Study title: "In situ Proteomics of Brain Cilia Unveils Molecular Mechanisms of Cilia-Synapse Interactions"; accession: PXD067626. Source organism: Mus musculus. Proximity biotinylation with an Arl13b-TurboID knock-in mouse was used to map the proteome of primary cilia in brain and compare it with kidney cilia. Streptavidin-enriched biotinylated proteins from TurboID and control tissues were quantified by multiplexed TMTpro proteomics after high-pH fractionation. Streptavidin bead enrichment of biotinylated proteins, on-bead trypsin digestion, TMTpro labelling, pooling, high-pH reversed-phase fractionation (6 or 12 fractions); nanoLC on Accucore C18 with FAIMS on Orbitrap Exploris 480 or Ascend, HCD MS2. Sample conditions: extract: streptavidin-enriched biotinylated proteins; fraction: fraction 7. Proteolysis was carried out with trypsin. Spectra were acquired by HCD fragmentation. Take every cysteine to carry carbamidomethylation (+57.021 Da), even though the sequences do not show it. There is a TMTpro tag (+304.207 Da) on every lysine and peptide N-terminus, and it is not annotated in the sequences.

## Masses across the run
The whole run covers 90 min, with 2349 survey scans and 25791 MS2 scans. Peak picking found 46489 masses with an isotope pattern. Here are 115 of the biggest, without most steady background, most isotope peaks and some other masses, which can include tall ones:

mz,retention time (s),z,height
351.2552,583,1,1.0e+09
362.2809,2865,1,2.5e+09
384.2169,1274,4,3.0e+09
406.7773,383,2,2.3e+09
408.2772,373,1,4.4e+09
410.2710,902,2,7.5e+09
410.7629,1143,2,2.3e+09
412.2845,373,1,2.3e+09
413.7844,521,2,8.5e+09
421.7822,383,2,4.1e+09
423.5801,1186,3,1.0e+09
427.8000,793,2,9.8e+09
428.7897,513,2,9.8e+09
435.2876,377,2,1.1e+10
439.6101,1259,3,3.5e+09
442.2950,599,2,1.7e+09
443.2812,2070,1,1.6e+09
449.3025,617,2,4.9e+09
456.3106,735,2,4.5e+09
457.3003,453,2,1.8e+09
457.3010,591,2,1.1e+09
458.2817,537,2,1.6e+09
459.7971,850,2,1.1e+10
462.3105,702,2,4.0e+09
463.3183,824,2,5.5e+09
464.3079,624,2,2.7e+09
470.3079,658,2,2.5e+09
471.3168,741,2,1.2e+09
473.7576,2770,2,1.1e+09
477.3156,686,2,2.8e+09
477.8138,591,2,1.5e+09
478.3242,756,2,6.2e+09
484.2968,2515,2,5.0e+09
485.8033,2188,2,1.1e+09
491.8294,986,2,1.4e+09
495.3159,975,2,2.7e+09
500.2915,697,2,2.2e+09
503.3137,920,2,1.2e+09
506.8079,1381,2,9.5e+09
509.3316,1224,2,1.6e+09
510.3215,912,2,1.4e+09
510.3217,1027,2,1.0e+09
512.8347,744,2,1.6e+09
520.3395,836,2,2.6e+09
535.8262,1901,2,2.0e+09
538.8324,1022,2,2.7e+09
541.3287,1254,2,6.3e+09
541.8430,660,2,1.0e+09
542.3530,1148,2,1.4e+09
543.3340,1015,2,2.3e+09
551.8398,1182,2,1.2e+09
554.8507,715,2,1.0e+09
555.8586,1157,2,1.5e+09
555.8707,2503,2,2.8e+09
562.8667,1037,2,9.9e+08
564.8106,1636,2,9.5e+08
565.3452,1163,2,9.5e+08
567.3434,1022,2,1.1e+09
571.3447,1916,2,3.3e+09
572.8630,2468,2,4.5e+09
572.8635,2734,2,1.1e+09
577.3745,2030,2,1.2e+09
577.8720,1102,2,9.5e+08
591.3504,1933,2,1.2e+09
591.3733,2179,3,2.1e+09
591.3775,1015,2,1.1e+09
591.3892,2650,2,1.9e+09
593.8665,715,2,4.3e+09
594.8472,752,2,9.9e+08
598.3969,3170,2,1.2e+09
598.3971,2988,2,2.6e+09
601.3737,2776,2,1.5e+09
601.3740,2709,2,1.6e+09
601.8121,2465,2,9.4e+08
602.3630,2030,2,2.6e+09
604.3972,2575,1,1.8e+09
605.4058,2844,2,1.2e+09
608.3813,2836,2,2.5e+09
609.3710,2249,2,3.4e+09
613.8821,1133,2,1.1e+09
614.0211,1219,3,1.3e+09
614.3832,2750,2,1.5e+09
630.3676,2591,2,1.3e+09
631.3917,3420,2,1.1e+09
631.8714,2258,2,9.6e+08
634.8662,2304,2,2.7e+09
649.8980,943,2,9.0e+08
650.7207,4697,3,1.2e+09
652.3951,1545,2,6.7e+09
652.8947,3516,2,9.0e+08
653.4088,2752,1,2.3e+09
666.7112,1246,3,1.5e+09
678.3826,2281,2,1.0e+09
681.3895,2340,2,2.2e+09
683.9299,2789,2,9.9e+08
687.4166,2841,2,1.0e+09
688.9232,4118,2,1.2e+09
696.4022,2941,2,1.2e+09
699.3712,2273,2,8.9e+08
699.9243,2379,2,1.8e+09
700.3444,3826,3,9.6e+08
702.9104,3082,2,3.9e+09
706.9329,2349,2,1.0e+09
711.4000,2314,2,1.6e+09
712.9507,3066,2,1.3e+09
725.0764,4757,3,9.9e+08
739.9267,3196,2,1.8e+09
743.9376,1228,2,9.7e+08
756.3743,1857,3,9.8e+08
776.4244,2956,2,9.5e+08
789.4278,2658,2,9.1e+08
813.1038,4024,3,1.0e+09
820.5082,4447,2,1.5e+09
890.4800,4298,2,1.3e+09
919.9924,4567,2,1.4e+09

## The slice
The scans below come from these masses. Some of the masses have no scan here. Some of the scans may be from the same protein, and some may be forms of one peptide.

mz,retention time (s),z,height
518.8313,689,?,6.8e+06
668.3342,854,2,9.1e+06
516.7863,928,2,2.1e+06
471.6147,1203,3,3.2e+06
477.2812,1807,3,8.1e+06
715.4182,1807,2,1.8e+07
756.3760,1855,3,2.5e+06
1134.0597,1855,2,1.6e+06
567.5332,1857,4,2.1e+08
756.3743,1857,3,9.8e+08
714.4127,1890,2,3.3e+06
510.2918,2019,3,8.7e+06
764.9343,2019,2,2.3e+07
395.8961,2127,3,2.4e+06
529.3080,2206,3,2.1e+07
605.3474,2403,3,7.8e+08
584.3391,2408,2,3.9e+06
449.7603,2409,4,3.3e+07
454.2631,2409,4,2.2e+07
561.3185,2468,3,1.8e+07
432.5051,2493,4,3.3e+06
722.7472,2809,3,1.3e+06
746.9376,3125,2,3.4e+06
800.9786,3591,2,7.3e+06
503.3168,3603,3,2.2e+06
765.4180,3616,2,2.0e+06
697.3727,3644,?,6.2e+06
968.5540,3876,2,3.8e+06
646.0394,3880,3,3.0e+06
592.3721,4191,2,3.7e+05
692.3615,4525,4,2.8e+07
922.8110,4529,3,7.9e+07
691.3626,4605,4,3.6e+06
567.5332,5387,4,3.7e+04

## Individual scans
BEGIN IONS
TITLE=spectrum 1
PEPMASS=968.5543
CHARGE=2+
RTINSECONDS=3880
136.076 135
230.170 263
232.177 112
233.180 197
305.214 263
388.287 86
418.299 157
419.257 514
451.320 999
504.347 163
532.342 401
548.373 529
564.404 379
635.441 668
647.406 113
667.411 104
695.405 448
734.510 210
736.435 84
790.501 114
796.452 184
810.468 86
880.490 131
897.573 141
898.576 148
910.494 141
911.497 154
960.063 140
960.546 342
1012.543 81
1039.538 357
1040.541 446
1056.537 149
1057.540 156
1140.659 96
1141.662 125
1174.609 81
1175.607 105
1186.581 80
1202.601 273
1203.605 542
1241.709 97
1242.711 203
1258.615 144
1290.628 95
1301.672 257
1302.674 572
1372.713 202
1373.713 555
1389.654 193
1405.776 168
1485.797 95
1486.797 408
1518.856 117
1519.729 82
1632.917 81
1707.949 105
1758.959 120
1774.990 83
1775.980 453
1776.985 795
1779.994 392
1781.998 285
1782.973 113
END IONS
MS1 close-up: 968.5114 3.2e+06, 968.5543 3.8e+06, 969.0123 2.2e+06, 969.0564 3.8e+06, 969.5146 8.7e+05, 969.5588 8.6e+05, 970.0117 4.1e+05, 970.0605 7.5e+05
Leading candidate: NLYTNEYVAIK, probability 99%
From: Casein kinase I isoform gamma-1 (Csnk1g1, Q8BTH8) (or a close relative)
Annotation: {"451.320": "y1", "564.404": "y2", "635.441": "y3", "734.510": "y4", "897.573": "y5", "1140.659": "y7", "1241.709": "y8", "419.257": "b1", "532.342": "b2", "695.405": "b3", "796.452": "b4", "910.494": "b5", "1039.538": "b6", "1202.601": "b7", "1301.672": "b8", "1372.713": "b9", "1485.797": "b10", "504.347": "a2", "667.411": "a3", "1174.609": "a7", "136.076": "Imm-Y", "305.214": "whole tag", "898.576": "y5 M+1", "911.497": "b5 M+1", "1040.541": "b6 M+1", "1141.662": "y7 M+1", "1175.607": "a7 M+1"}

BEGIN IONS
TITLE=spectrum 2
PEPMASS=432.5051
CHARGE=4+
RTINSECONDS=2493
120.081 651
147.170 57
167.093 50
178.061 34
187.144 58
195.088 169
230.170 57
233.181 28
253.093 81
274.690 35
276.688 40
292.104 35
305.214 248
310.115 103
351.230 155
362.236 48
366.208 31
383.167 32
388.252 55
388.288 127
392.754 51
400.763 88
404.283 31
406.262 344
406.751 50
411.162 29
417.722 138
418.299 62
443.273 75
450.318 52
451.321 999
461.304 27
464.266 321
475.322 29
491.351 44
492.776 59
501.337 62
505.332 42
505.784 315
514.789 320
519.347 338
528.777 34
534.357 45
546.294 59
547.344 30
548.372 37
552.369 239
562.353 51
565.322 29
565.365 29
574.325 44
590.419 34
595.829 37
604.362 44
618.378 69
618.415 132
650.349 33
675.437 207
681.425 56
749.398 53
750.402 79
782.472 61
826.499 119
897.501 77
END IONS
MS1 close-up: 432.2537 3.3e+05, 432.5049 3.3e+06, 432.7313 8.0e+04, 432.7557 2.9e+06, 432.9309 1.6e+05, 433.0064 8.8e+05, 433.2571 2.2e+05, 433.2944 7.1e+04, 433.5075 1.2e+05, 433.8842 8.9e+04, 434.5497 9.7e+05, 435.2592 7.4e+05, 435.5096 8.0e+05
Leading candidate: TLVGHDTFTK, probability 99%
From: Streptavidin (P22629, Streptomyces avidinii), a common contaminant
Annotation: {"451.321": "y1", "552.369": "y2", "276.688": "y2++", "406.262": "b1", "519.347": "b2", "618.415": "b3", "675.437": "b4", "406.751": "b5++", "464.266": "b6++", "514.789": "b7++", "534.357": "y2-H2O", "681.425": "y3-H2O", "782.472": "y4-H2O", "897.501": "y5-H2O", "546.294": "y7-H2O++", "595.829": "y8-H2O++", "501.337": "b2-H2O", "505.784": "b7-H2O++", "491.351": "a2", "590.419": "a3", "167.093": "int(GH-CO)", "195.088": "int(GH)", "253.093": "int(HD)", "310.115": "int(GHD)", "411.162": "int(GHDT)", "120.081": "Imm-F", "305.214": "whole tag"}

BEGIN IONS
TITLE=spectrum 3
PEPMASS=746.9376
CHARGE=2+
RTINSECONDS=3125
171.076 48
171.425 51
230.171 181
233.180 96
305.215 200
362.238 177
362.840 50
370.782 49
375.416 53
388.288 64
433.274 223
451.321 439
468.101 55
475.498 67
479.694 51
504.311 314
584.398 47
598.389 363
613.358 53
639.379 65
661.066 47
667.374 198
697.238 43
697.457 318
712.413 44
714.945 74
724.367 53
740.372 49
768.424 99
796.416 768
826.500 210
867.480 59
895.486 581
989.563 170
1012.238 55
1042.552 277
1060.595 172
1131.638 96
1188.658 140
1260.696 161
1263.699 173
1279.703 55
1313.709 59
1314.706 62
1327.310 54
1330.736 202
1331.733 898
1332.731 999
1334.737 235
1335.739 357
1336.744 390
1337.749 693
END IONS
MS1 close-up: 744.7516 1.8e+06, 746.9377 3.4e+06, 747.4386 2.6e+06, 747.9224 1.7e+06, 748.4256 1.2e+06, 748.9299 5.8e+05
Leading candidate: GAAYEVFK, probability 99%
From: ATP-dependent translocase ABCB1 (Abcb1a, P21447)
Annotation: {"451.321": "y1", "598.389": "y2", "697.457": "y3", "826.500": "y4", "989.563": "y5", "1060.595": "y6", "1131.638": "y7", "362.238": "b1", "433.274": "b2", "504.311": "b3", "667.374": "b4", "796.416": "b5", "895.486": "b6", "1042.552": "b7", "639.379": "a4", "768.424": "a5", "305.215": "whole tag"}

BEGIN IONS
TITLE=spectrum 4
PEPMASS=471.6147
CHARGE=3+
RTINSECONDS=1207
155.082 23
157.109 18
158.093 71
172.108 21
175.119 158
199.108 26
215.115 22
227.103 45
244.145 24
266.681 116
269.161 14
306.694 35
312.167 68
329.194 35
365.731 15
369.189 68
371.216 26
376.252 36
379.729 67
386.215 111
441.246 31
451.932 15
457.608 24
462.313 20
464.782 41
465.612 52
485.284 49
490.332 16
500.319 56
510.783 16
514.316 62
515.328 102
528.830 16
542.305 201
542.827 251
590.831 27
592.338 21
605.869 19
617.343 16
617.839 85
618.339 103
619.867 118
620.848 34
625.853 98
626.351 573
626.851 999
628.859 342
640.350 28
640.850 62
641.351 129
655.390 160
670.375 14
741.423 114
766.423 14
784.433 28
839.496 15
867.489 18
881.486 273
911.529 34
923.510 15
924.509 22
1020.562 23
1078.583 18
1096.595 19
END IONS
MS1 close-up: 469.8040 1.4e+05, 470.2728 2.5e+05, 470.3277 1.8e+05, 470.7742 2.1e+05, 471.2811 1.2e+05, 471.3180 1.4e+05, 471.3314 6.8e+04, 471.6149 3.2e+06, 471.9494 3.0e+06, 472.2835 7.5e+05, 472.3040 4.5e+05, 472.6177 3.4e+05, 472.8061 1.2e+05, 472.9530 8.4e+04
Leading candidate: ARPELGVGPGR, probability 99%
From: Dual E2 ubiquitin-conjugating enzyme/E3 ubiquitin-protein ligase BIRC6 (Birc6, O88738)
Annotation: {"175.119": "y1", "329.194": "y3", "386.215": "y4", "485.284": "y5", "542.305": "y6", "655.390": "y7", "784.433": "y8", "881.486": "y9", "441.246": "y9++", "376.252": "b1", "266.681": "b2++", "379.729": "b4++", "464.782": "b6++", "514.316": "b7++", "542.827": "b8++", "619.867": "b10++", "157.109": "y1-H2O", "158.093": "y1-NH3", "215.115": "y2-NH3", "312.167": "y3-NH3", "369.189": "y4-NH3", "766.423": "y8-H2O", "1020.562": "y10-NH3", "510.783": "y10-NH3++", "515.328": "b2-NH3", "306.694": "b3-NH3++", "741.423": "b4-NH3", "371.216": "b4-NH3++", "911.529": "b6-NH3", "465.612": "p-H2O+++", "155.082": "int(GP)", "199.108": "int(PE-CO)", "227.103": "int(PE)"}

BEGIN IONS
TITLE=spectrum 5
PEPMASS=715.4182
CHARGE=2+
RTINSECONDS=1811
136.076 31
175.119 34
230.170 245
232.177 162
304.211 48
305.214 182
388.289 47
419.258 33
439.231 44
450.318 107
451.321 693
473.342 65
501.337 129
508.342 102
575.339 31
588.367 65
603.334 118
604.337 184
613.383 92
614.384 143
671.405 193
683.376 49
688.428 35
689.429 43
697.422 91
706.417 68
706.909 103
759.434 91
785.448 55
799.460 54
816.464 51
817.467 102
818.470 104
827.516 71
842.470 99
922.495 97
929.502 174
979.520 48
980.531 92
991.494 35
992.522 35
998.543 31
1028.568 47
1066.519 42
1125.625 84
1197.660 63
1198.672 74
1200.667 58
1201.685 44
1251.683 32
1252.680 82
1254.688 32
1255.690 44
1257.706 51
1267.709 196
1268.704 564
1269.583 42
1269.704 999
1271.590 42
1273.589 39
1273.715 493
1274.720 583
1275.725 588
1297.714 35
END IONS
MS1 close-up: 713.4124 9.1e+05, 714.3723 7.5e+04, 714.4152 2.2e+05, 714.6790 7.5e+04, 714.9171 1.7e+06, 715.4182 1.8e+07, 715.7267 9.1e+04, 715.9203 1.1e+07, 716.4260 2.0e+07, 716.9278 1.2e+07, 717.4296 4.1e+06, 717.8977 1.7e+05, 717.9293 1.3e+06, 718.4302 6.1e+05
Leading candidate: PVSGNYGK, probability 99%
From: Eukaryotic translation initiation factor 3 subunit C (Eif3c, Q8R1B4)
Annotation: {"451.321": "y1", "508.342": "y2", "671.405": "y3", "785.448": "y4", "842.470": "y5", "929.502": "y6", "1028.568": "y7", "501.337": "b2", "588.367": "b3", "759.434": "b5", "922.495": "b6", "979.520": "b7", "473.342": "a2", "706.417": "p-H2O++", "706.909": "p-NH3++", "136.076": "Imm-Y", "305.214": "whole tag"}

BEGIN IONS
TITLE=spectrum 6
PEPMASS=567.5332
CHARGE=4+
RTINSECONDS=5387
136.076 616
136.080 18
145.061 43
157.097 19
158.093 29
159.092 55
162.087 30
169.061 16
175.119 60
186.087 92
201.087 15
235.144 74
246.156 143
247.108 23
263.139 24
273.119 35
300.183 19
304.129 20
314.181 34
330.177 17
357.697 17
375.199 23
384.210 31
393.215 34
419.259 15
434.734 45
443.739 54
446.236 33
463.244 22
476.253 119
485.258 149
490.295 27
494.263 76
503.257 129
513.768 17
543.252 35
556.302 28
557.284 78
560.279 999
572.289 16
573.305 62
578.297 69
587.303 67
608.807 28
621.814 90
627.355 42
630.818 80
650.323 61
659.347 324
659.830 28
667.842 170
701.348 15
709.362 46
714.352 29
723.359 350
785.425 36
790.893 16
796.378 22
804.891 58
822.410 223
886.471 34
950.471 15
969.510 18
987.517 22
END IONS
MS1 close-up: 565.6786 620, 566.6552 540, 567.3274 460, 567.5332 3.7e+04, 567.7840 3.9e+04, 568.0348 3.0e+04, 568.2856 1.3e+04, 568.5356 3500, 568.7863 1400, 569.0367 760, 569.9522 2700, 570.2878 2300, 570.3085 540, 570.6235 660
Leading candidate: NAHSATTWSGQYVGGAEAR, probability 99%
From: Streptavidin (P22629, Streptomyces avidinii), a common contaminant
Annotation: {"175.119": "y1", "246.156": "y2", "375.199": "y3", "446.236": "y4", "503.257": "y5", "560.279": "y6", "659.347": "y7", "330.177": "y7++", "822.410": "y8", "950.471": "y9", "419.259": "b1", "490.295": "b2", "627.355": "b3", "314.181": "b3++", "357.697": "b4++", "785.425": "b5", "393.215": "b5++", "886.471": "b6", "443.739": "b6++", "987.517": "b7", "494.263": "b7++", "587.303": "b8++", "630.818": "b9++", "723.359": "b11++", "804.891": "b12++", "158.093": "y1-NH3", "543.252": "y6-NH3", "384.210": "b5-H2O++", "434.734": "b6-H2O++", "969.510": "b7-H2O", "485.258": "b7-H2O++", "578.297": "b8-H2O++", "621.814": "b9-H2O++", "650.323": "b10-H2O++", "714.352": "b11-H2O++", "796.378": "b12-NH3++", "145.061": "int(SG)", "157.097": "int(VG)", "186.087": "int(GQ)", "201.087": "int(AE)", "235.144": "int(YV-CO)", "263.139": "int(YV)", "273.119": "int(SGQ)", "136.076": "Imm-Y", "159.092": "Imm-W"}

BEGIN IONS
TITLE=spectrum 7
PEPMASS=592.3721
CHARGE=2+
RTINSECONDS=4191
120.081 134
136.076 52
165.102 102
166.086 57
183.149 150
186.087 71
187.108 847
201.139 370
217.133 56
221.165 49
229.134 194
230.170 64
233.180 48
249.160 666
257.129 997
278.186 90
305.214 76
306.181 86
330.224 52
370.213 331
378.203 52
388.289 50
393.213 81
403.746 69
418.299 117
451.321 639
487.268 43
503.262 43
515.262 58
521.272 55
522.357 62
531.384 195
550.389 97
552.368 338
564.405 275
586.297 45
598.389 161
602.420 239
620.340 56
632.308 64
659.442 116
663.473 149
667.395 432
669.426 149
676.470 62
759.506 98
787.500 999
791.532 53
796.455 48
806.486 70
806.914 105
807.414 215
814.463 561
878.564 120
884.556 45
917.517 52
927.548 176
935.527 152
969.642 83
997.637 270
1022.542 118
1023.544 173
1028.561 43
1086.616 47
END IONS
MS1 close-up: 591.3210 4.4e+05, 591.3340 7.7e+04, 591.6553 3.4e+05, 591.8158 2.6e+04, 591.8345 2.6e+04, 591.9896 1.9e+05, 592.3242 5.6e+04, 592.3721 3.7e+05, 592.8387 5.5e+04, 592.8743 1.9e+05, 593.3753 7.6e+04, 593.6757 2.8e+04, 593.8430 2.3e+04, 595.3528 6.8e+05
Leading candidate: LLAGQPLPA, probability 99%
From: Dual E2 ubiquitin-conjugating enzyme/E3 ubiquitin-protein ligase BIRC6 (Birc6, O88738)
Annotation: {"187.108": "y2", "418.299": "b1", "531.384": "b2", "602.420": "b3", "659.442": "b4", "787.500": "b5", "884.556": "b6", "997.637": "b7", "759.506": "a5", "969.642": "a7", "305.214": "whole tag"}

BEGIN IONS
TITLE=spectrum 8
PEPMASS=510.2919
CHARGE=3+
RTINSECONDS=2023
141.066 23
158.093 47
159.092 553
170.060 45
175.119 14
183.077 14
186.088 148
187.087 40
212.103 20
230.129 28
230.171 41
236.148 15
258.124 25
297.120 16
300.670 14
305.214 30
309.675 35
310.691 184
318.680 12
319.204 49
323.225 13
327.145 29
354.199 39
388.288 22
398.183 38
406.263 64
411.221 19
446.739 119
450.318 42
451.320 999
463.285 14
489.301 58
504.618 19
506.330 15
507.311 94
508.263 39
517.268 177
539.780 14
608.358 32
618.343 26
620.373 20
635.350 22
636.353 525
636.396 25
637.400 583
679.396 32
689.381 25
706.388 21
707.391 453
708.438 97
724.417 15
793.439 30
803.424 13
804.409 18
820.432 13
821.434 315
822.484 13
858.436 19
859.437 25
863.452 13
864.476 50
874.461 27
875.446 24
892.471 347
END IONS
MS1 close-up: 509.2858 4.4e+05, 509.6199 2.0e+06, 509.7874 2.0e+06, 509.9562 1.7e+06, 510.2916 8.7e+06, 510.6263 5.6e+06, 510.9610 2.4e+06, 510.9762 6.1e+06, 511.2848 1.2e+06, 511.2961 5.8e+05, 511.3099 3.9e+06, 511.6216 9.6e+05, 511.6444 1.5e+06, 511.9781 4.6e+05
Leading candidate: TTEANAWK, probability 99%
From: Streptavidin (P22629, Streptomyces avidinii), a common contaminant
Annotation: {"451.320": "y1", "637.400": "y2", "319.204": "y2++", "708.438": "y3", "822.484": "y4", "406.263": "b1", "507.311": "b2", "636.353": "b3", "707.391": "b4", "821.434": "b5", "892.471": "b6", "620.373": "y2-NH3", "310.691": "y2-NH3++", "489.301": "b2-H2O", "618.343": "b3-H2O", "689.381": "b4-H2O", "803.424": "b5-H2O", "804.409": "b5-NH3", "874.461": "b6-H2O", "875.446": "b6-NH3", "608.358": "a3", "679.396": "a4", "793.439": "a5", "864.476": "a6", "504.618": "p-NH3+++", "158.093": "int(AN-CO)", "186.088": "int(AN)", "230.129": "int(AW-CO)", "258.124": "int(AW)", "159.092": "Imm-W", "305.214": "whole tag"}

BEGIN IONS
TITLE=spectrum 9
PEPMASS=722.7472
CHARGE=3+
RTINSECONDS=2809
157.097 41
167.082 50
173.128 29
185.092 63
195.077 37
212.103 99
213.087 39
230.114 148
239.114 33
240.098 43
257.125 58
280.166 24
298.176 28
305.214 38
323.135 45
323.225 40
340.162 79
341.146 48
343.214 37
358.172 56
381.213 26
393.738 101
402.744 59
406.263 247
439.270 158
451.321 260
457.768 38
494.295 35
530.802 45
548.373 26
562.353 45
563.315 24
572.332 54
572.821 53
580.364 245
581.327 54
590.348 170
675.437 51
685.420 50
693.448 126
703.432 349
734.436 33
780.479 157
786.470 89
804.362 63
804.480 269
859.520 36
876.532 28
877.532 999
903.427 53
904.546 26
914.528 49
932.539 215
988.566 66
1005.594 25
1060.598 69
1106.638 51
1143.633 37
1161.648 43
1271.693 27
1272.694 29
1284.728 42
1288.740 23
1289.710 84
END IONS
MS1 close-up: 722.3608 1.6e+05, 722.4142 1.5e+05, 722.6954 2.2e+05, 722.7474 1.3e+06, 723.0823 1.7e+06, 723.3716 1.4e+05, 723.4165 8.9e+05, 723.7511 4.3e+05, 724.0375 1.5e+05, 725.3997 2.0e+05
Leading candidate: TPSLTQQTQPSLEK, probability 99%
From: Serine/threonine-protein kinase WNK2 (Wnk2, Q3UH66)
Annotation: {"451.321": "y1", "580.364": "y2", "693.448": "y3", "780.479": "y4", "877.532": "y5", "439.270": "y5++", "1005.594": "y6", "1106.638": "y7", "406.263": "b1", "590.348": "b3", "703.432": "b4", "804.480": "b5", "932.539": "b6", "1060.598": "b7", "1161.648": "b8", "1289.710": "b9", "675.437": "y3-H2O", "859.520": "y5-H2O", "988.566": "y6-NH3", "494.295": "y6-H2O++", "572.332": "b3-H2O", "685.420": "b4-H2O", "786.470": "b5-H2O", "914.528": "b6-H2O", "1143.633": "b8-H2O", "1271.693": "b9-H2O", "562.353": "a3", "904.546": "a6", "157.097": "int(PS-CO)", "167.082": "int(PS-H2O)", "185.092": "int(PS)", "212.103": "int(TQ-H2O)", "230.114": "int(TQ)", "257.125": "int(QQ)", "280.166": "int(PSL-H2O)", "298.176": "int(PSL)", "340.162": "int(TQQ-H2O)", "358.172": "int(TQQ)", "305.214": "whole tag", "1272.694": "b9-H2O M+1"}

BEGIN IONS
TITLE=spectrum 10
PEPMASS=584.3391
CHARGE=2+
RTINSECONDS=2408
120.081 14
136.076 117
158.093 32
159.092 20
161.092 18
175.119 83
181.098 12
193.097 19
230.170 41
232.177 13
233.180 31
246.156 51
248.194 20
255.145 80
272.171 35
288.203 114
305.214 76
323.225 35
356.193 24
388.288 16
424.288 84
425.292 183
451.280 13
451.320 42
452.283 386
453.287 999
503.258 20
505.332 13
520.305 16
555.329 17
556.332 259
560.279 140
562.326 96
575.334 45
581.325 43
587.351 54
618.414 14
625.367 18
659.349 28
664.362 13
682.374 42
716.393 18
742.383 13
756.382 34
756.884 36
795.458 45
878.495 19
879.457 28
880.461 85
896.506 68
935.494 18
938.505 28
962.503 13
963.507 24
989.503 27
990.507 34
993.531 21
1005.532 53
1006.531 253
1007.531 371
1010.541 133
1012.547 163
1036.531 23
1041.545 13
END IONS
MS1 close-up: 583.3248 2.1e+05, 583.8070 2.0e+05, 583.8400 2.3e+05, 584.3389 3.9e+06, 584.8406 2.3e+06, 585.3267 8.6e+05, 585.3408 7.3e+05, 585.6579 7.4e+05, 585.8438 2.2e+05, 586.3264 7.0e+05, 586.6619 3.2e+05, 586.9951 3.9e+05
Leading candidate: FETLTPR, probability 98%
From: Dual E2 ubiquitin-conjugating enzyme/E3 ubiquitin-protein ligase BIRC6 (Birc6, O88738)
Annotation: {"175.119": "y1", "272.171": "y2", "587.351": "y5", "716.393": "y6", "452.283": "b1", "581.325": "b2", "682.374": "b3", "795.458": "b4", "896.506": "b5", "158.093": "y1-NH3", "255.145": "y2-NH3", "356.193": "y3-NH3", "664.362": "b3-H2O", "878.495": "b5-H2O", "424.288": "a1", "575.334": "p-H2O++", "120.081": "Imm-F", "305.214": "whole tag"}

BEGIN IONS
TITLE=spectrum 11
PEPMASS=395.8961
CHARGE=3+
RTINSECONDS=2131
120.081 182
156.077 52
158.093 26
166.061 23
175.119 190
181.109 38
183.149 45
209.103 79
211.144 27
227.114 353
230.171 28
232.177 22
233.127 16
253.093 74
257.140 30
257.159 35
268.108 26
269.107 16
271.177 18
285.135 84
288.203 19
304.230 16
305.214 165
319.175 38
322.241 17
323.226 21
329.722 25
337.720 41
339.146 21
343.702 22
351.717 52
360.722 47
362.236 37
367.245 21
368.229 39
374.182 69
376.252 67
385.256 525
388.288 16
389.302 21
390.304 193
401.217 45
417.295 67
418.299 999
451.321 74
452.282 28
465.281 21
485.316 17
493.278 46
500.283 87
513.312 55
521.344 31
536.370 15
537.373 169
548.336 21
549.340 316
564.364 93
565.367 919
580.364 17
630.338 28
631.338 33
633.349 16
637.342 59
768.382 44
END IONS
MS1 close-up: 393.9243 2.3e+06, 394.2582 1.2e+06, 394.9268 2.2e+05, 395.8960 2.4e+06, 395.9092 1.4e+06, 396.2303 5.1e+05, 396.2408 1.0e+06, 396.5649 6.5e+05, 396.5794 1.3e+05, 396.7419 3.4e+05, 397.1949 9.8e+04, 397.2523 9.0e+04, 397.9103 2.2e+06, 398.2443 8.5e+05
Leading candidate: LMHDPLR, probability 99%
From: Dual E2 ubiquitin-conjugating enzyme/E3 ubiquitin-protein ligase BIRC6 (Birc6, O88738)
Annotation: {"175.119": "y1", "288.203": "y2", "385.256": "y3", "500.283": "y4", "637.342": "y5", "319.175": "y5++", "768.382": "y6", "418.299": "b1", "549.340": "b2", "343.702": "b3++", "401.217": "b4++", "158.093": "y1-NH3", "271.177": "y2-NH3", "367.245": "y3-H2O", "368.229": "y3-NH3", "390.304": "a1", "521.344": "a2", "183.149": "int(PL-CO)", "211.144": "int(PL)", "253.093": "int(HD)", "269.107": "int(MH)", "305.214": "whole tag"}

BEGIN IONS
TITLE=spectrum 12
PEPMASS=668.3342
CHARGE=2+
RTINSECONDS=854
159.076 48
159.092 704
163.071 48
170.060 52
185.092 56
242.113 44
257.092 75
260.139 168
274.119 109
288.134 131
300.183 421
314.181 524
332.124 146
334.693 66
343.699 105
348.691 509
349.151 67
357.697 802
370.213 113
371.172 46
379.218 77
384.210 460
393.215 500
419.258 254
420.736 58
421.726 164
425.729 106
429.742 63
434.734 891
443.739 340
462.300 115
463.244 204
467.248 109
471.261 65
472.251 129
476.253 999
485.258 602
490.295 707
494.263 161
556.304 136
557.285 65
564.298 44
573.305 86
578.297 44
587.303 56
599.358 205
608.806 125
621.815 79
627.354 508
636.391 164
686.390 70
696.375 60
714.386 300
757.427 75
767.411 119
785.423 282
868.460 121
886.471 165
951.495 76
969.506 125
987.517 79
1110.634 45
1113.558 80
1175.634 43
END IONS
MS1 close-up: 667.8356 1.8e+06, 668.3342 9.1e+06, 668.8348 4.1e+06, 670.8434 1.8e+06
Compared with scan 6, this peptide measures about 931.45 Da lighter. Recurring here: scan 6's b3, b5, b5++, b6, b6++, b7, b7++ and b8++.
Leading candidate: NAHSATTWSG, probability 99%
From: Streptavidin (P22629, Streptomyces avidinii), a common contaminant
Annotation: {"163.071": "y2", "349.151": "y3", "419.258": "b1", "490.295": "b2", "627.354": "b3", "714.386": "b4", "785.423": "b5", "393.215": "b5++", "886.471": "b6", "443.739": "b6++", "987.517": "b7", "494.263": "b7++", "587.303": "b8++", "696.375": "b4-H2O", "767.411": "b5-H2O", "384.210": "b5-H2O++", "868.460": "b6-H2O", "434.734": "b6-H2O++", "969.506": "b7-H2O", "485.258": "b7-H2O++", "578.297": "b8-H2O++", "621.815": "b9-H2O++", "462.300": "a2", "599.358": "a3", "686.390": "a4", "757.427": "a5", "159.076": "int(SA)", "260.139": "int(TW-CO)", "274.119": "int(WS)", "288.134": "int(TW)", "159.092": "Imm-W"}

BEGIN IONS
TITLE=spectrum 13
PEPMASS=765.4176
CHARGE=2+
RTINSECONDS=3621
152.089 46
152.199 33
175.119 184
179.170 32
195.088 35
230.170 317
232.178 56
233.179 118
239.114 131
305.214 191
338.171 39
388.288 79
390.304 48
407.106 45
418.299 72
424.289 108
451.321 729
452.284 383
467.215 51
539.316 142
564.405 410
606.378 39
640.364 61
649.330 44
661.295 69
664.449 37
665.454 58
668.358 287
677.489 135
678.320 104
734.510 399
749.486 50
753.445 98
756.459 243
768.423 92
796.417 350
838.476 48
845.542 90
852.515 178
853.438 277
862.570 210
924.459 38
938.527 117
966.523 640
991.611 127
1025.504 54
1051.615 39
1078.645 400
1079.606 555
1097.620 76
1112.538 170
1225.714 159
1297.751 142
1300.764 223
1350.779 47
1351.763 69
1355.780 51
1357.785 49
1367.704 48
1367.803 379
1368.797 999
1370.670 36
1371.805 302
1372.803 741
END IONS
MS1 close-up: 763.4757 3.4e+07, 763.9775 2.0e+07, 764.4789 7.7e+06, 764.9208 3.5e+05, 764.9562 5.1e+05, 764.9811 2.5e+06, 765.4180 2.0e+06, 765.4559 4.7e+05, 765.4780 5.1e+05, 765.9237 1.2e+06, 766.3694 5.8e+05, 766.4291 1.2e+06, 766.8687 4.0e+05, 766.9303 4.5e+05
Leading candidate: LSTFVPYQDR, probability 90%
From: Protocadherin 1 (Pcdh1, F7BJK1)
Annotation: {"175.119": "y1", "678.320": "y5", "924.459": "y7", "1025.504": "y8", "1112.538": "y9", "418.299": "b1", "606.378": "b3", "753.445": "b4", "852.515": "b5", "661.295": "y5-NH3", "390.304": "a1", "305.214": "whole tag"}
Another precursor seems to contribute: FSEQGLLK, charge 2, m/z 765.46; its peaks: y1 451.321, b2 539.316, y2 564.405, b3 668.358, y3 677.489, y4 734.510, b4 796.417, b5 853.438, y5 862.570, b6 966.523, y6 991.611, y7 1078.645, b7 1079.606

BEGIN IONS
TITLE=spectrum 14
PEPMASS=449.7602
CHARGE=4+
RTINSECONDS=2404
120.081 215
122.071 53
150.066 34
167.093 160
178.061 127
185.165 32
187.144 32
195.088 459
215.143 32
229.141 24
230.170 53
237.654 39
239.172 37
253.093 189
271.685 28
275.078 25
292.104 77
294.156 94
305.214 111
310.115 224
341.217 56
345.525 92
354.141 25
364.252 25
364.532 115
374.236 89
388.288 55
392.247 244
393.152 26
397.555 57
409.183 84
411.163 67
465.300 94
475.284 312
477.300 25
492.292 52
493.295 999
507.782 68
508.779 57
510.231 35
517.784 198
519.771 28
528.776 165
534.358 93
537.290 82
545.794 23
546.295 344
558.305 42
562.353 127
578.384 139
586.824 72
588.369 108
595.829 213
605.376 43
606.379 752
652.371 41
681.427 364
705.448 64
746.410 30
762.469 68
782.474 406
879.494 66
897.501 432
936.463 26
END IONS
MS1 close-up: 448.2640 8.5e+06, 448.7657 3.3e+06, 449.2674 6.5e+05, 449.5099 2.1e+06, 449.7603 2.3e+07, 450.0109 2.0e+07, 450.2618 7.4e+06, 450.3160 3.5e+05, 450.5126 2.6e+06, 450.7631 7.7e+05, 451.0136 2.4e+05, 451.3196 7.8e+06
Leading candidate: STLVGHDTFT(-18.01)K, probability 90%
From: Streptavidin (P22629, Streptomyces avidinii), a common contaminant
Annotation: {"534.358": "y2", "681.427": "y3", "341.217": "y3++", "782.474": "y4", "897.501": "y5", "517.784": "y6++", "345.525": "y6+++", "546.295": "y7++", "364.532": "y7+++", "595.829": "y8++", "397.555": "y8+++", "652.371": "y9++", "392.247": "b1", "493.295": "b2", "606.379": "b3", "705.448": "b4", "762.469": "b5", "507.782": "b7++", "558.305": "b8++", "879.494": "y5-H2O", "508.779": "y6-H2O++", "537.290": "y7-H2O++", "586.824": "y8-H2O++", "475.284": "b2-H2O", "588.369": "b3-H2O", "364.252": "a1", "465.300": "a2", "578.384": "a3", "167.093": "int(GH-CO)", "195.088": "int(GH)", "253.093": "int(HD)", "294.156": "int(VGH)", "310.115": "int(GHD)", "354.141": "int(HDT)", "409.183": "int(VGHD)", "411.163": "int(GHDT)", "120.081": "Imm-F", "305.214": "whole tag"}

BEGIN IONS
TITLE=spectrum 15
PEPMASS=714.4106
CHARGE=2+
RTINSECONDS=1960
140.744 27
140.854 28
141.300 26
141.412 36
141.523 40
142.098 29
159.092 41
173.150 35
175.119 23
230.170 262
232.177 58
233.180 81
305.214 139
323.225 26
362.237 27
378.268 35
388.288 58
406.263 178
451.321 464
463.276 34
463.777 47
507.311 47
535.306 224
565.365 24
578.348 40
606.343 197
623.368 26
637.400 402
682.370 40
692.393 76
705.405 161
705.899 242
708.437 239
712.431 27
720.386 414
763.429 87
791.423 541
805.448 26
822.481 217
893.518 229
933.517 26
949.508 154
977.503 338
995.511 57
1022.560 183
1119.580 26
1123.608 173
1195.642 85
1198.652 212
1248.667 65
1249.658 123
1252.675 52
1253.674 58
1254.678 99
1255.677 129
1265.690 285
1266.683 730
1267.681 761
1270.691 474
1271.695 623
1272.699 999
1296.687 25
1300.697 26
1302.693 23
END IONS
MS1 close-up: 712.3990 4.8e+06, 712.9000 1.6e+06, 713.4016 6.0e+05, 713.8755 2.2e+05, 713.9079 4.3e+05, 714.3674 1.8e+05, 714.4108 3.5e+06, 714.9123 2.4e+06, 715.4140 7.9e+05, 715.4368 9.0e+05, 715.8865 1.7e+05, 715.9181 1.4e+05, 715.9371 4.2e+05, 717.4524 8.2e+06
Against scan 8, this peptide measures about 101.05 Da lighter. Shared peaks include that scan's b1, y1, y2, y3 and y4. Shifted by that mass: that scan's b3 to 535.306 (b2 here), b4 to 606.343 (b3 here), b5 to 720.386 (b4 here), b6 to 791.423 (b5 here).
Leading candidate: TEANAWK, probability 99%
From: Streptavidin (P22629, Streptomyces avidinii), a common contaminant
Annotation: {"451.321": "y1", "637.400": "y2", "708.437": "y3", "822.481": "y4", "893.518": "y5", "1022.560": "y6", "406.263": "b1", "535.306": "b2", "606.343": "b3", "720.386": "b4", "791.423": "b5", "977.503": "b6", "805.448": "y4-NH3", "378.268": "a1", "507.311": "a2", "578.348": "a3", "692.393": "a4", "763.429": "a5", "949.508": "a6", "705.405": "p-H2O++", "705.899": "p-NH3++", "159.092": "Imm-W", "305.214": "whole tag"}

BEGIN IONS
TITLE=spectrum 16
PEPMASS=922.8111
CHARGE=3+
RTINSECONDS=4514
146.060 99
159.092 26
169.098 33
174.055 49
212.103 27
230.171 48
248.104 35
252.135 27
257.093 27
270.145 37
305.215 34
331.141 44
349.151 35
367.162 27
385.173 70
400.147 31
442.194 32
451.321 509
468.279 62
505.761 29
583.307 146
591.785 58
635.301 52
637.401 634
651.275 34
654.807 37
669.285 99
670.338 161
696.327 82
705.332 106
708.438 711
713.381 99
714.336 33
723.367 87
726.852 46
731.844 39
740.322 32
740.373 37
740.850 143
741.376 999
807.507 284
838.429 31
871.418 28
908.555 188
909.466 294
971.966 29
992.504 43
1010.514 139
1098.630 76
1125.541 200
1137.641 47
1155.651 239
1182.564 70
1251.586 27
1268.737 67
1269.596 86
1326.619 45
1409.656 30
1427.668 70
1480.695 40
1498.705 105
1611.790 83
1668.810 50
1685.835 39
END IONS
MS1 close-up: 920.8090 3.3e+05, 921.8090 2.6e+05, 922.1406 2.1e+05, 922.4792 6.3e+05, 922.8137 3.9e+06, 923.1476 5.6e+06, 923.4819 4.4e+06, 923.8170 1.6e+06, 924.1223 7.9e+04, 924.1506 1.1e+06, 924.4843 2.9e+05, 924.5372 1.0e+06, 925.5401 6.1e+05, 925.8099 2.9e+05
Leading candidate: YDSAPATDGSGTALGW(+3.99)TVAWK, probability 90%
From: Streptavidin (P22629, Streptomyces avidinii), a common contaminant
Annotation: {"451.321": "y1", "637.401": "y2", "708.438": "y3", "807.507": "y4", "908.555": "y5", "1098.630": "y6", "1155.651": "y7", "1268.737": "y8", "468.279": "b1", "583.307": "b2", "670.338": "b3", "741.376": "b4", "838.429": "b5", "909.466": "b6", "1010.514": "b7", "1125.541": "b8", "1182.564": "b9", "1269.596": "b10", "1326.619": "b11", "1427.668": "b12", "1498.705": "b13", "1611.790": "b14", "1668.810": "b15", "1137.641": "y7-H2O", "723.367": "b4-H2O", "992.504": "b7-H2O", "1251.586": "b10-H2O", "1409.656": "b12-H2O", "1480.695": "b13-H2O", "713.381": "a4", "169.098": "int(AP)", "248.104": "int(GW(+3.99))", "252.135": "int(PAT-H2O)", "270.145": "int(PAT)", "331.141": "int(GW(+3.99)T-H2O)", "349.151": "int(GW(+3.99)T)", "385.173": "int(PATD)", "442.194": "int(PATDG)", "159.092": "Imm-W", "305.215": "whole tag"}

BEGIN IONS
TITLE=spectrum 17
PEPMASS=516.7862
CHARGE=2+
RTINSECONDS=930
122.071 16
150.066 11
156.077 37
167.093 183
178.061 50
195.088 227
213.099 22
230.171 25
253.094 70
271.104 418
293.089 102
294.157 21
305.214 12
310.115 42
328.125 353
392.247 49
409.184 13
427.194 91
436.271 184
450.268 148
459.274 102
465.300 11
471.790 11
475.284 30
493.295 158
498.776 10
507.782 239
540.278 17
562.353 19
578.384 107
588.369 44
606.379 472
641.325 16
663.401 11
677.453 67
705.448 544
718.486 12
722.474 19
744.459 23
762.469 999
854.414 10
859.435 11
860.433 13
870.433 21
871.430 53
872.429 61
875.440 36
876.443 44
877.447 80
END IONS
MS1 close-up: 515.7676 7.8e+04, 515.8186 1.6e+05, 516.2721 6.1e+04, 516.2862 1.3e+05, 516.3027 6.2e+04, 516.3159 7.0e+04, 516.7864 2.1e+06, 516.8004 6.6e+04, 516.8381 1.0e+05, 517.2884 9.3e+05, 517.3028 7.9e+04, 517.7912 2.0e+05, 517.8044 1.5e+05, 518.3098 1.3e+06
Against scan 14, the neutral mass is about 763.45 Da lighter. The peaks in common include scan 14's b1, b2, b3, b4 and b5.
Leading candidate: STLVGHD, probability 99%
From: Streptavidin (P22629, Streptomyces avidinii), a common contaminant
Annotation: {"271.104": "y2", "328.125": "y3", "427.194": "y4", "540.278": "y5", "641.325": "y6", "392.247": "b1", "493.295": "b2", "606.379": "b3", "705.448": "b4", "762.469": "b5", "450.268": "b6++", "253.094": "y2-H2O", "310.115": "y3-H2O", "409.184": "y4-H2O", "475.284": "b2-H2O", "588.369": "b3-H2O", "744.459": "b5-H2O", "465.300": "a2", "578.384": "a3", "677.453": "a4", "507.782": "p-H2O++", "167.093": "int(GH-CO)", "195.088": "int(GH)", "294.157": "int(VGH)", "305.214": "whole tag"}

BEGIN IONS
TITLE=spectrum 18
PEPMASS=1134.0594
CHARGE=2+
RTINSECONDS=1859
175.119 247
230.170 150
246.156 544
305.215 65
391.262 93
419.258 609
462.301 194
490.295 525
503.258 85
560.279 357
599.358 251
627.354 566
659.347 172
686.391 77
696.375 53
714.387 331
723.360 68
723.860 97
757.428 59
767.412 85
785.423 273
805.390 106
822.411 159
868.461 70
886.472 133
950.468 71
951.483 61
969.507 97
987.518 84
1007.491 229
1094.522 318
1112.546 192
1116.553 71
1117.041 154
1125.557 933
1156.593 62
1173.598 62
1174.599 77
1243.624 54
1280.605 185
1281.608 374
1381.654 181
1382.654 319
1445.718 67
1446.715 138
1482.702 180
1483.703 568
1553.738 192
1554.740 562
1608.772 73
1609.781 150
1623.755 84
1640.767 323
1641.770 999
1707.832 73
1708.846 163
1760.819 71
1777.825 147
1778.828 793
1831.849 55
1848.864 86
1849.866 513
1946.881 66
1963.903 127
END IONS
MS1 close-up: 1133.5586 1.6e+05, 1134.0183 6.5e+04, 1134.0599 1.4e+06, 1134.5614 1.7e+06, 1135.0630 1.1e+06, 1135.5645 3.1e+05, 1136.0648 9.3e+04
Same neutral mass as scan 6, in a different charge state, but 59 min earlier. The peaks in common include that scan's b11++, y1, y2, y5, y6, y7, y8 and y9.
Leading candidate: NAHSATTWSGQYVGGAEAR, probability 99%
From: Streptavidin (P22629, Streptomyces avidinii), a common contaminant
Annotation: {"175.119": "y1", "246.156": "y2", "503.258": "y5", "560.279": "y6", "659.347": "y7", "822.411": "y8", "950.468": "y9", "1007.491": "y10", "1094.522": "y11", "1280.605": "y12", "1381.654": "y13", "1482.702": "y14", "1553.738": "y15", "1640.767": "y16", "1777.825": "y17", "1848.864": "y18", "419.258": "b1", "490.295": "b2", "627.354": "b3", "714.387": "b4", "785.423": "b5", "886.472": "b6", "987.518": "b7", "1173.598": "b8", "1445.718": "b11", "723.360": "b11++", "1608.772": "b12", "1707.832": "b13", "805.390": "y8-NH3", "1623.755": "y16-NH3", "1831.849": "y18-NH3", "696.375": "b4-H2O", "767.412": "b5-H2O", "868.461": "b6-H2O", "969.507": "b7-H2O", "391.262": "a1", "462.301": "a2", "599.358": "a3", "686.391": "a4", "757.428": "a5", "1125.557": "p-NH3++", "305.215": "whole tag", "723.860": "b11++ M+1", "1174.599": "b8 M+1"}

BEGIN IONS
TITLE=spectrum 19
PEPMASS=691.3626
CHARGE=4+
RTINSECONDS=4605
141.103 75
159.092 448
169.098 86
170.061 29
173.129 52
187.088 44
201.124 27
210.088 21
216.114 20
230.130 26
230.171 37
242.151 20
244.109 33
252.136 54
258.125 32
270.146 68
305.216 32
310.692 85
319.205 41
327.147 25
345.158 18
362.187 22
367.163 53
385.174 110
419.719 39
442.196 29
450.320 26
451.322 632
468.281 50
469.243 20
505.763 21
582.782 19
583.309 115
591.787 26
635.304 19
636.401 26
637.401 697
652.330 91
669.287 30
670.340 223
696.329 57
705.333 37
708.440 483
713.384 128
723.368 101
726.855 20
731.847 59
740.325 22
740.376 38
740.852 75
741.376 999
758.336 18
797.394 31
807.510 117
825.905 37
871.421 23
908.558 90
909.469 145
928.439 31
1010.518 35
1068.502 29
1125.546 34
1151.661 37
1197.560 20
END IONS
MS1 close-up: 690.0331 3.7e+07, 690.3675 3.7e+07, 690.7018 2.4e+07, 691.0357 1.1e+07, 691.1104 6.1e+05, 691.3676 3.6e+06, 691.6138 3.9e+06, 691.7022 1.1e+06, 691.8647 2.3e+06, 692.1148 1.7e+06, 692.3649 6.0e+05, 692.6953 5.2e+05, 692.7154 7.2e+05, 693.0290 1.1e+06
Relative to scan 16, the neutral mass is about 3.99 Da lighter. Recurring here: that scan's b6, b7, b8, y1, y2, y3, y4 and y5. Moved by the same mass: scan 16's y7 to 1151.661.
Leading candidate: YDSAPATDGSGTALGWTVAWK, probability 99%
From: Streptavidin (P22629, Streptomyces avidinii), a common contaminant
Annotation: {"451.322": "y1", "637.401": "y2", "319.205": "y2++", "708.440": "y3", "807.510": "y4", "908.558": "y5", "1151.661": "y7", "468.281": "b1", "583.309": "b2", "670.340": "b3", "741.376": "b4", "909.469": "b6", "1010.518": "b7", "1125.546": "b8", "310.692": "y2-NH3++", "652.330": "b3-H2O", "723.368": "b4-H2O", "713.384": "a4", "141.103": "int(AP-CO)", "169.098": "int(AP)", "173.129": "int(TV-CO)", "201.124": "int(TV)", "216.114": "int(GW-CO)", "230.130": "int(AW-CO)", "242.151": "int(ALG)", "244.109": "int(GW)", "252.136": "int(PAT-H2O)", "258.125": "int(AW)", "270.146": "int(PAT)", "327.147": "int(GWT-H2O)", "345.158": "int(GWT)", "385.174": "int(PATD)", "442.196": "int(PATDG)", "159.092": "Imm-W", "305.216": "whole tag"}

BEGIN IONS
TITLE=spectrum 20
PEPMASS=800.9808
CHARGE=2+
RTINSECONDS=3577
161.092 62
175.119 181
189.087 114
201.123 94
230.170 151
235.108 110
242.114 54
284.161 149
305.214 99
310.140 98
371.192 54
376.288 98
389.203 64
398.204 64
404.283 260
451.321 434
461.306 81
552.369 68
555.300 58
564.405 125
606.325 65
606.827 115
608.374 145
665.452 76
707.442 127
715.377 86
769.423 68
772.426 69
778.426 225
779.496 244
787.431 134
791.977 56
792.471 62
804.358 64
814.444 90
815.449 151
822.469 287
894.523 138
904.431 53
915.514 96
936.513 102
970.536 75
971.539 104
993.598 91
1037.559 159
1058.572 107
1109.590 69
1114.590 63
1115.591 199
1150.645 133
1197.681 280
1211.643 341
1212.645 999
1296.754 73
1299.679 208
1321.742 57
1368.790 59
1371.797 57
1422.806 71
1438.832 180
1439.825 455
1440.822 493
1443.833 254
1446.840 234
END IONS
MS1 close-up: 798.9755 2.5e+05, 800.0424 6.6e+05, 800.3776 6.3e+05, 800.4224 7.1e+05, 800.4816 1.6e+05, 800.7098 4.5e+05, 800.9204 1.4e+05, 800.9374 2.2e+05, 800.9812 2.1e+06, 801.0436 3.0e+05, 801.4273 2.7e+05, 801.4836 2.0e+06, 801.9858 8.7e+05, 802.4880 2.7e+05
Leading candidate: VGFVDNTIK, probability 99%
From: Serine/threonine-protein kinase WNK2 (Wnk2, Q3UH66)
Annotation: {"451.321": "y1", "564.405": "y2", "665.452": "y3", "779.496": "y4", "894.523": "y5", "993.598": "y6", "1197.681": "y8", "404.283": "b1", "461.306": "b2", "608.374": "b3", "707.442": "b4", "822.469": "b5", "936.513": "b6", "1037.559": "b7", "1150.645": "b8", "376.288": "a1", "791.977": "p-H2O++", "792.471": "p-NH3++", "305.214": "whole tag"}

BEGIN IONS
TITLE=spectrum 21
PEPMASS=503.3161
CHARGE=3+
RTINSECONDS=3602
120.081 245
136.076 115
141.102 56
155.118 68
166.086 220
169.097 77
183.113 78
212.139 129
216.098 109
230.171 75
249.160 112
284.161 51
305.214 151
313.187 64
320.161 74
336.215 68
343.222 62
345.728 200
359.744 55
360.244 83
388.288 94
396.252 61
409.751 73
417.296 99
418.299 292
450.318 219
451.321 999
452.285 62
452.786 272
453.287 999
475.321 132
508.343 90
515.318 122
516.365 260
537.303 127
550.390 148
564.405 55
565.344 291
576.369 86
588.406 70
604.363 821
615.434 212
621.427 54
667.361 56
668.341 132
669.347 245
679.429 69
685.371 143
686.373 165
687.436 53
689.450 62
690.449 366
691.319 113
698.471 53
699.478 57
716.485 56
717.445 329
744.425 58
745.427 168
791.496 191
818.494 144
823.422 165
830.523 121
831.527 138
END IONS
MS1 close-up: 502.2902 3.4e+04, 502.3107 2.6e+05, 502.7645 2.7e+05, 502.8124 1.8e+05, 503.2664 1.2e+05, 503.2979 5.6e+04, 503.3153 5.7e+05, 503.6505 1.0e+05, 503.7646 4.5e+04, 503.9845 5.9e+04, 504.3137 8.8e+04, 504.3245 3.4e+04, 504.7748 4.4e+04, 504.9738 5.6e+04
Leading candidate: LGELTGT(-18.01)VK, probability 90%
From: Mitochondrial import inner membrane translocase subunit TIM44 (Timm44, O35857)
Annotation: {"451.321": "y1", "550.390": "y2", "690.449": "y4", "345.728": "y4++", "791.496": "y5", "396.252": "y5++", "418.299": "b1", "475.321": "b2", "604.363": "b3", "717.445": "b4", "818.494": "b5", "576.369": "a3", "689.450": "a4", "305.214": "whole tag"}

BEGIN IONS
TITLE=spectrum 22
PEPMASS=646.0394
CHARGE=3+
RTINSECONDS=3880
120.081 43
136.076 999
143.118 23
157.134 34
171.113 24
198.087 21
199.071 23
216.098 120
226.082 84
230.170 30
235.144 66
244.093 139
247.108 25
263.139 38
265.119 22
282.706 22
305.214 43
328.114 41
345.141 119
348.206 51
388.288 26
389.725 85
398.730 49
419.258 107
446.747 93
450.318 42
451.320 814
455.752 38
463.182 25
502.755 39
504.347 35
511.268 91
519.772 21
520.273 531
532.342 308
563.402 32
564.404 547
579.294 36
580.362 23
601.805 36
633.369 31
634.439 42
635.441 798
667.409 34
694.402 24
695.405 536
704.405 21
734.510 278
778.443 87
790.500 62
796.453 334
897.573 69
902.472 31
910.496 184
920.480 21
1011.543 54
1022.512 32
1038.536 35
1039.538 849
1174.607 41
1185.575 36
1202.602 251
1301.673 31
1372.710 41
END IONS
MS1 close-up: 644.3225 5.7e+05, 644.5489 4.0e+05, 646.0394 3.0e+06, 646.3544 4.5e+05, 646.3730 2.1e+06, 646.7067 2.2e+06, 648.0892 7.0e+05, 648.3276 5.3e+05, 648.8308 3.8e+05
The same neutral mass as scan 1, at another charge and at about the same time. The peaks in common include that scan's b7, b8, b9, y1, y2, y3, y4 and y5.
Leading candidate: NLYTNEYVAIK, probability 99%
From: Casein kinase I isoform gamma-1 (Csnk1g1, Q8BTH8) (or a close relative)
Annotation: {"451.320": "y1", "564.404": "y2", "282.706": "y2++", "635.441": "y3", "734.510": "y4", "897.573": "y5", "419.258": "b1", "532.342": "b2", "695.405": "b3", "796.453": "b4", "910.496": "b5", "1039.538": "b6", "1202.602": "b7", "1301.673": "b8", "1372.710": "b9", "778.443": "b4-H2O", "1022.512": "b6-NH3", "1185.575": "b7-NH3", "504.347": "a2", "667.409": "a3", "1011.543": "a6", "1174.607": "a7", "143.118": "int(VA-CO)", "171.113": "int(VA)", "198.087": "int(TN-H2O)", "216.098": "int(TN)", "226.082": "int(NE-H2O)", "235.144": "int(YV-CO)", "244.093": "int(NE)", "247.108": "int(YT-H2O)", "263.139": "int(YV)", "265.119": "int(YT)", "345.141": "int(TNE)", "136.076": "Imm-Y", "305.214": "whole tag"}

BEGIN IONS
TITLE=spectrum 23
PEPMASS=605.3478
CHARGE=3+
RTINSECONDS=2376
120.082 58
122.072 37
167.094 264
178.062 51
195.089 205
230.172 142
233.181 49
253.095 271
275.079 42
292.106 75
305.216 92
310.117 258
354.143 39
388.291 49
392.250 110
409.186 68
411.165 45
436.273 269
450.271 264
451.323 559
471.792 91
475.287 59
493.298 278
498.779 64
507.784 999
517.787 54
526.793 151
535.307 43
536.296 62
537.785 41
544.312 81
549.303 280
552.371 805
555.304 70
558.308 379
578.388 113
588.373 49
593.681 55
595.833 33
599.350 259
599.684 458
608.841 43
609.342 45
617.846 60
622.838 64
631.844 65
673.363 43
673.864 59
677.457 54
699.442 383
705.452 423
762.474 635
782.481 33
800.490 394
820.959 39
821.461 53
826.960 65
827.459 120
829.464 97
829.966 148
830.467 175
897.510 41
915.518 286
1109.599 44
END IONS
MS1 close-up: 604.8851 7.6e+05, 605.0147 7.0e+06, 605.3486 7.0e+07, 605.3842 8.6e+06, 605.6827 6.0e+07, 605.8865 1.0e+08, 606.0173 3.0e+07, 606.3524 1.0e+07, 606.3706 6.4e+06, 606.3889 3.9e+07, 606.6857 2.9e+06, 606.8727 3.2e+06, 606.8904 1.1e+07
Against scan 14, the neutral mass is about 18.01 Da heavier. Recurring here: that scan's b1, b2, b4, b5, b7++ and b8++. Moved by the same mass, divided by the ion's charge: that scan's y2 to 552.371, y3 to 699.442, y4 to 800.490, y5 to 915.518, y6++ to 526.793.
Leading candidate: STLVGHDTFTK, probability 99%
From: Streptavidin (P22629, Streptomyces avidinii), a common contaminant
Annotation: {"451.323": "y1", "552.371": "y2", "699.442": "y3", "800.490": "y4", "915.518": "y5", "526.793": "y6++", "1109.599": "y7", "555.304": "y7++", "392.250": "b1", "493.298": "b2", "705.452": "b4", "762.474": "b5", "450.271": "b6++", "507.784": "b7++", "558.308": "b8++", "631.844": "b9++", "782.481": "y4-H2O", "897.510": "y5-H2O", "517.787": "y6-H2O++", "595.833": "y8-H2O++", "475.287": "b2-H2O", "588.373": "b3-H2O", "498.779": "b7-H2O++", "549.303": "b8-H2O++", "622.838": "b9-H2O++", "673.363": "b10-H2O++", "578.388": "a3", "677.457": "a4", "599.350": "p-H2O+++", "599.684": "p-NH3+++", "167.094": "int(GH-CO)", "195.089": "int(GH)", "253.095": "int(HD)", "310.117": "int(GHD)", "354.143": "int(HDT)", "409.186": "int(VGHD)", "411.165": "int(GHDT)", "120.082": "Imm-F", "305.216": "whole tag", "673.864": "b10-H2O++ M+1"}

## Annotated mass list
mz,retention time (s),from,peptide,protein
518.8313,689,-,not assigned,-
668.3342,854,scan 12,NAHSATTWSG,"Streptavidin (P22629) of Streptomyces avidinii, a contaminant"
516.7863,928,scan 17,STLVGHD,"Streptavidin (P22629) of Streptomyces avidinii, a contaminant"
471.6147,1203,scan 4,ARPELGVGPGR,Birc6
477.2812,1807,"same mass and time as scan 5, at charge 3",PVSGNYGK,Eif3c
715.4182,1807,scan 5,PVSGNYGK,Eif3c
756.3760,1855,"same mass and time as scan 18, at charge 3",NAHSATTWSGQYVGGAEAR,"Streptavidin (P22629) of Streptomyces avidinii, a contaminant"
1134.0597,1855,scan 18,NAHSATTWSGQYVGGAEAR,"Streptavidin (P22629) of Streptomyces avidinii, a contaminant"
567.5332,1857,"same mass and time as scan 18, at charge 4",NAHSATTWSGQYVGGAEAR,"Streptavidin (P22629) of Streptomyces avidinii, a contaminant"
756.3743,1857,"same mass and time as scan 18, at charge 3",NAHSATTWSGQYVGGAEAR,"Streptavidin (P22629) of Streptomyces avidinii, a contaminant"
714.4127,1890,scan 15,TEANAWK,"Streptavidin (P22629) of Streptomyces avidinii, a contaminant"
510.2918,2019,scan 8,TTEANAWK,"Streptavidin (P22629) of Streptomyces avidinii, a contaminant"
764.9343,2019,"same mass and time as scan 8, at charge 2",TTEANAWK,"Streptavidin (P22629) of Streptomyces avidinii, a contaminant"
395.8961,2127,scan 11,LMHDPLR,Birc6
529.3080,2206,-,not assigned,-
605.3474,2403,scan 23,STLVGHDTFTK,"Streptavidin (P22629) of Streptomyces avidinii, a contaminant"
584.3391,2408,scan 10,FETLTPR,Birc6
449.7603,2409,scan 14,STLVGHDTFT(-18.01)K,"Streptavidin (P22629) of Streptomyces avidinii, a contaminant"
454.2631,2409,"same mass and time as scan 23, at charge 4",STLVGHDTFTK,"Streptavidin (P22629) of Streptomyces avidinii, a contaminant"
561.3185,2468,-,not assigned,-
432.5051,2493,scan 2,TLVGHDTFTK,"Streptavidin (P22629) of Streptomyces avidinii, a contaminant"
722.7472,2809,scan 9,TPSLTQQTQPSLEK,Wnk2
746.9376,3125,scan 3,GAAYEVFK,Abcb1a
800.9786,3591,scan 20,VGFVDNTIK,Wnk2
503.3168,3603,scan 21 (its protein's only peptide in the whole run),LGELTGT(-18.01)VK,Timm44 (rests on one peptide)
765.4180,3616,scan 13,LSTFVPYQDR,Pcdh1
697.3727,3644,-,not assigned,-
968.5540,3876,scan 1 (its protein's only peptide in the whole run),NLYTNEYVAIK,Csnk1g1 (or a close relative) (rests on one peptide)
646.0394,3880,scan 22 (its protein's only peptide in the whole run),NLYTNEYVAIK,Csnk1g1 (or a close relative) (rests on one peptide)
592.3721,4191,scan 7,LLAGQPLPA,Birc6
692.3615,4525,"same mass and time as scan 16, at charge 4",YDSAPATDGSGTALGW(+3.99)TVAWK,"Streptavidin (P22629) of Streptomyces avidinii, a contaminant"
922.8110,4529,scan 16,YDSAPATDGSGTALGW(+3.99)TVAWK,"Streptavidin (P22629) of Streptomyces avidinii, a contaminant"
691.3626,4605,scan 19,YDSAPATDGSGTALGWTVAWK,"Streptavidin (P22629) of Streptomyces avidinii, a contaminant"
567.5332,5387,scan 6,NAHSATTWSGQYVGGAEAR,"Streptavidin (P22629) of Streptomyces avidinii, a contaminant"

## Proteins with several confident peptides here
- Scans 2, 6, 8, 12, 14, 15, 16, 17, 18, 19 and 23: 8 peptides of Streptavidin (P22629, Streptomyces avidinii), a common contaminant. These scans cover residues 84-104, 109-127 and 138-156 of its 183 residues.
- Scans 4, 7, 10 and 11: 4 peptides of Dual E2 ubiquitin-conjugating enzyme/E3 ubiquitin-protein ligase BIRC6 (Birc6, O88738). These scans cover residues 269-279, 1035-1041, 1907-1913 and 3995-4003 of its 4882 residues.
- Scans 9 and 20: 2 peptides of Serine/threonine-protein kinase WNK2 (Wnk2, Q3UH66). These scans cover residues 1498-1506 and 1556-1569 of its 2149 residues.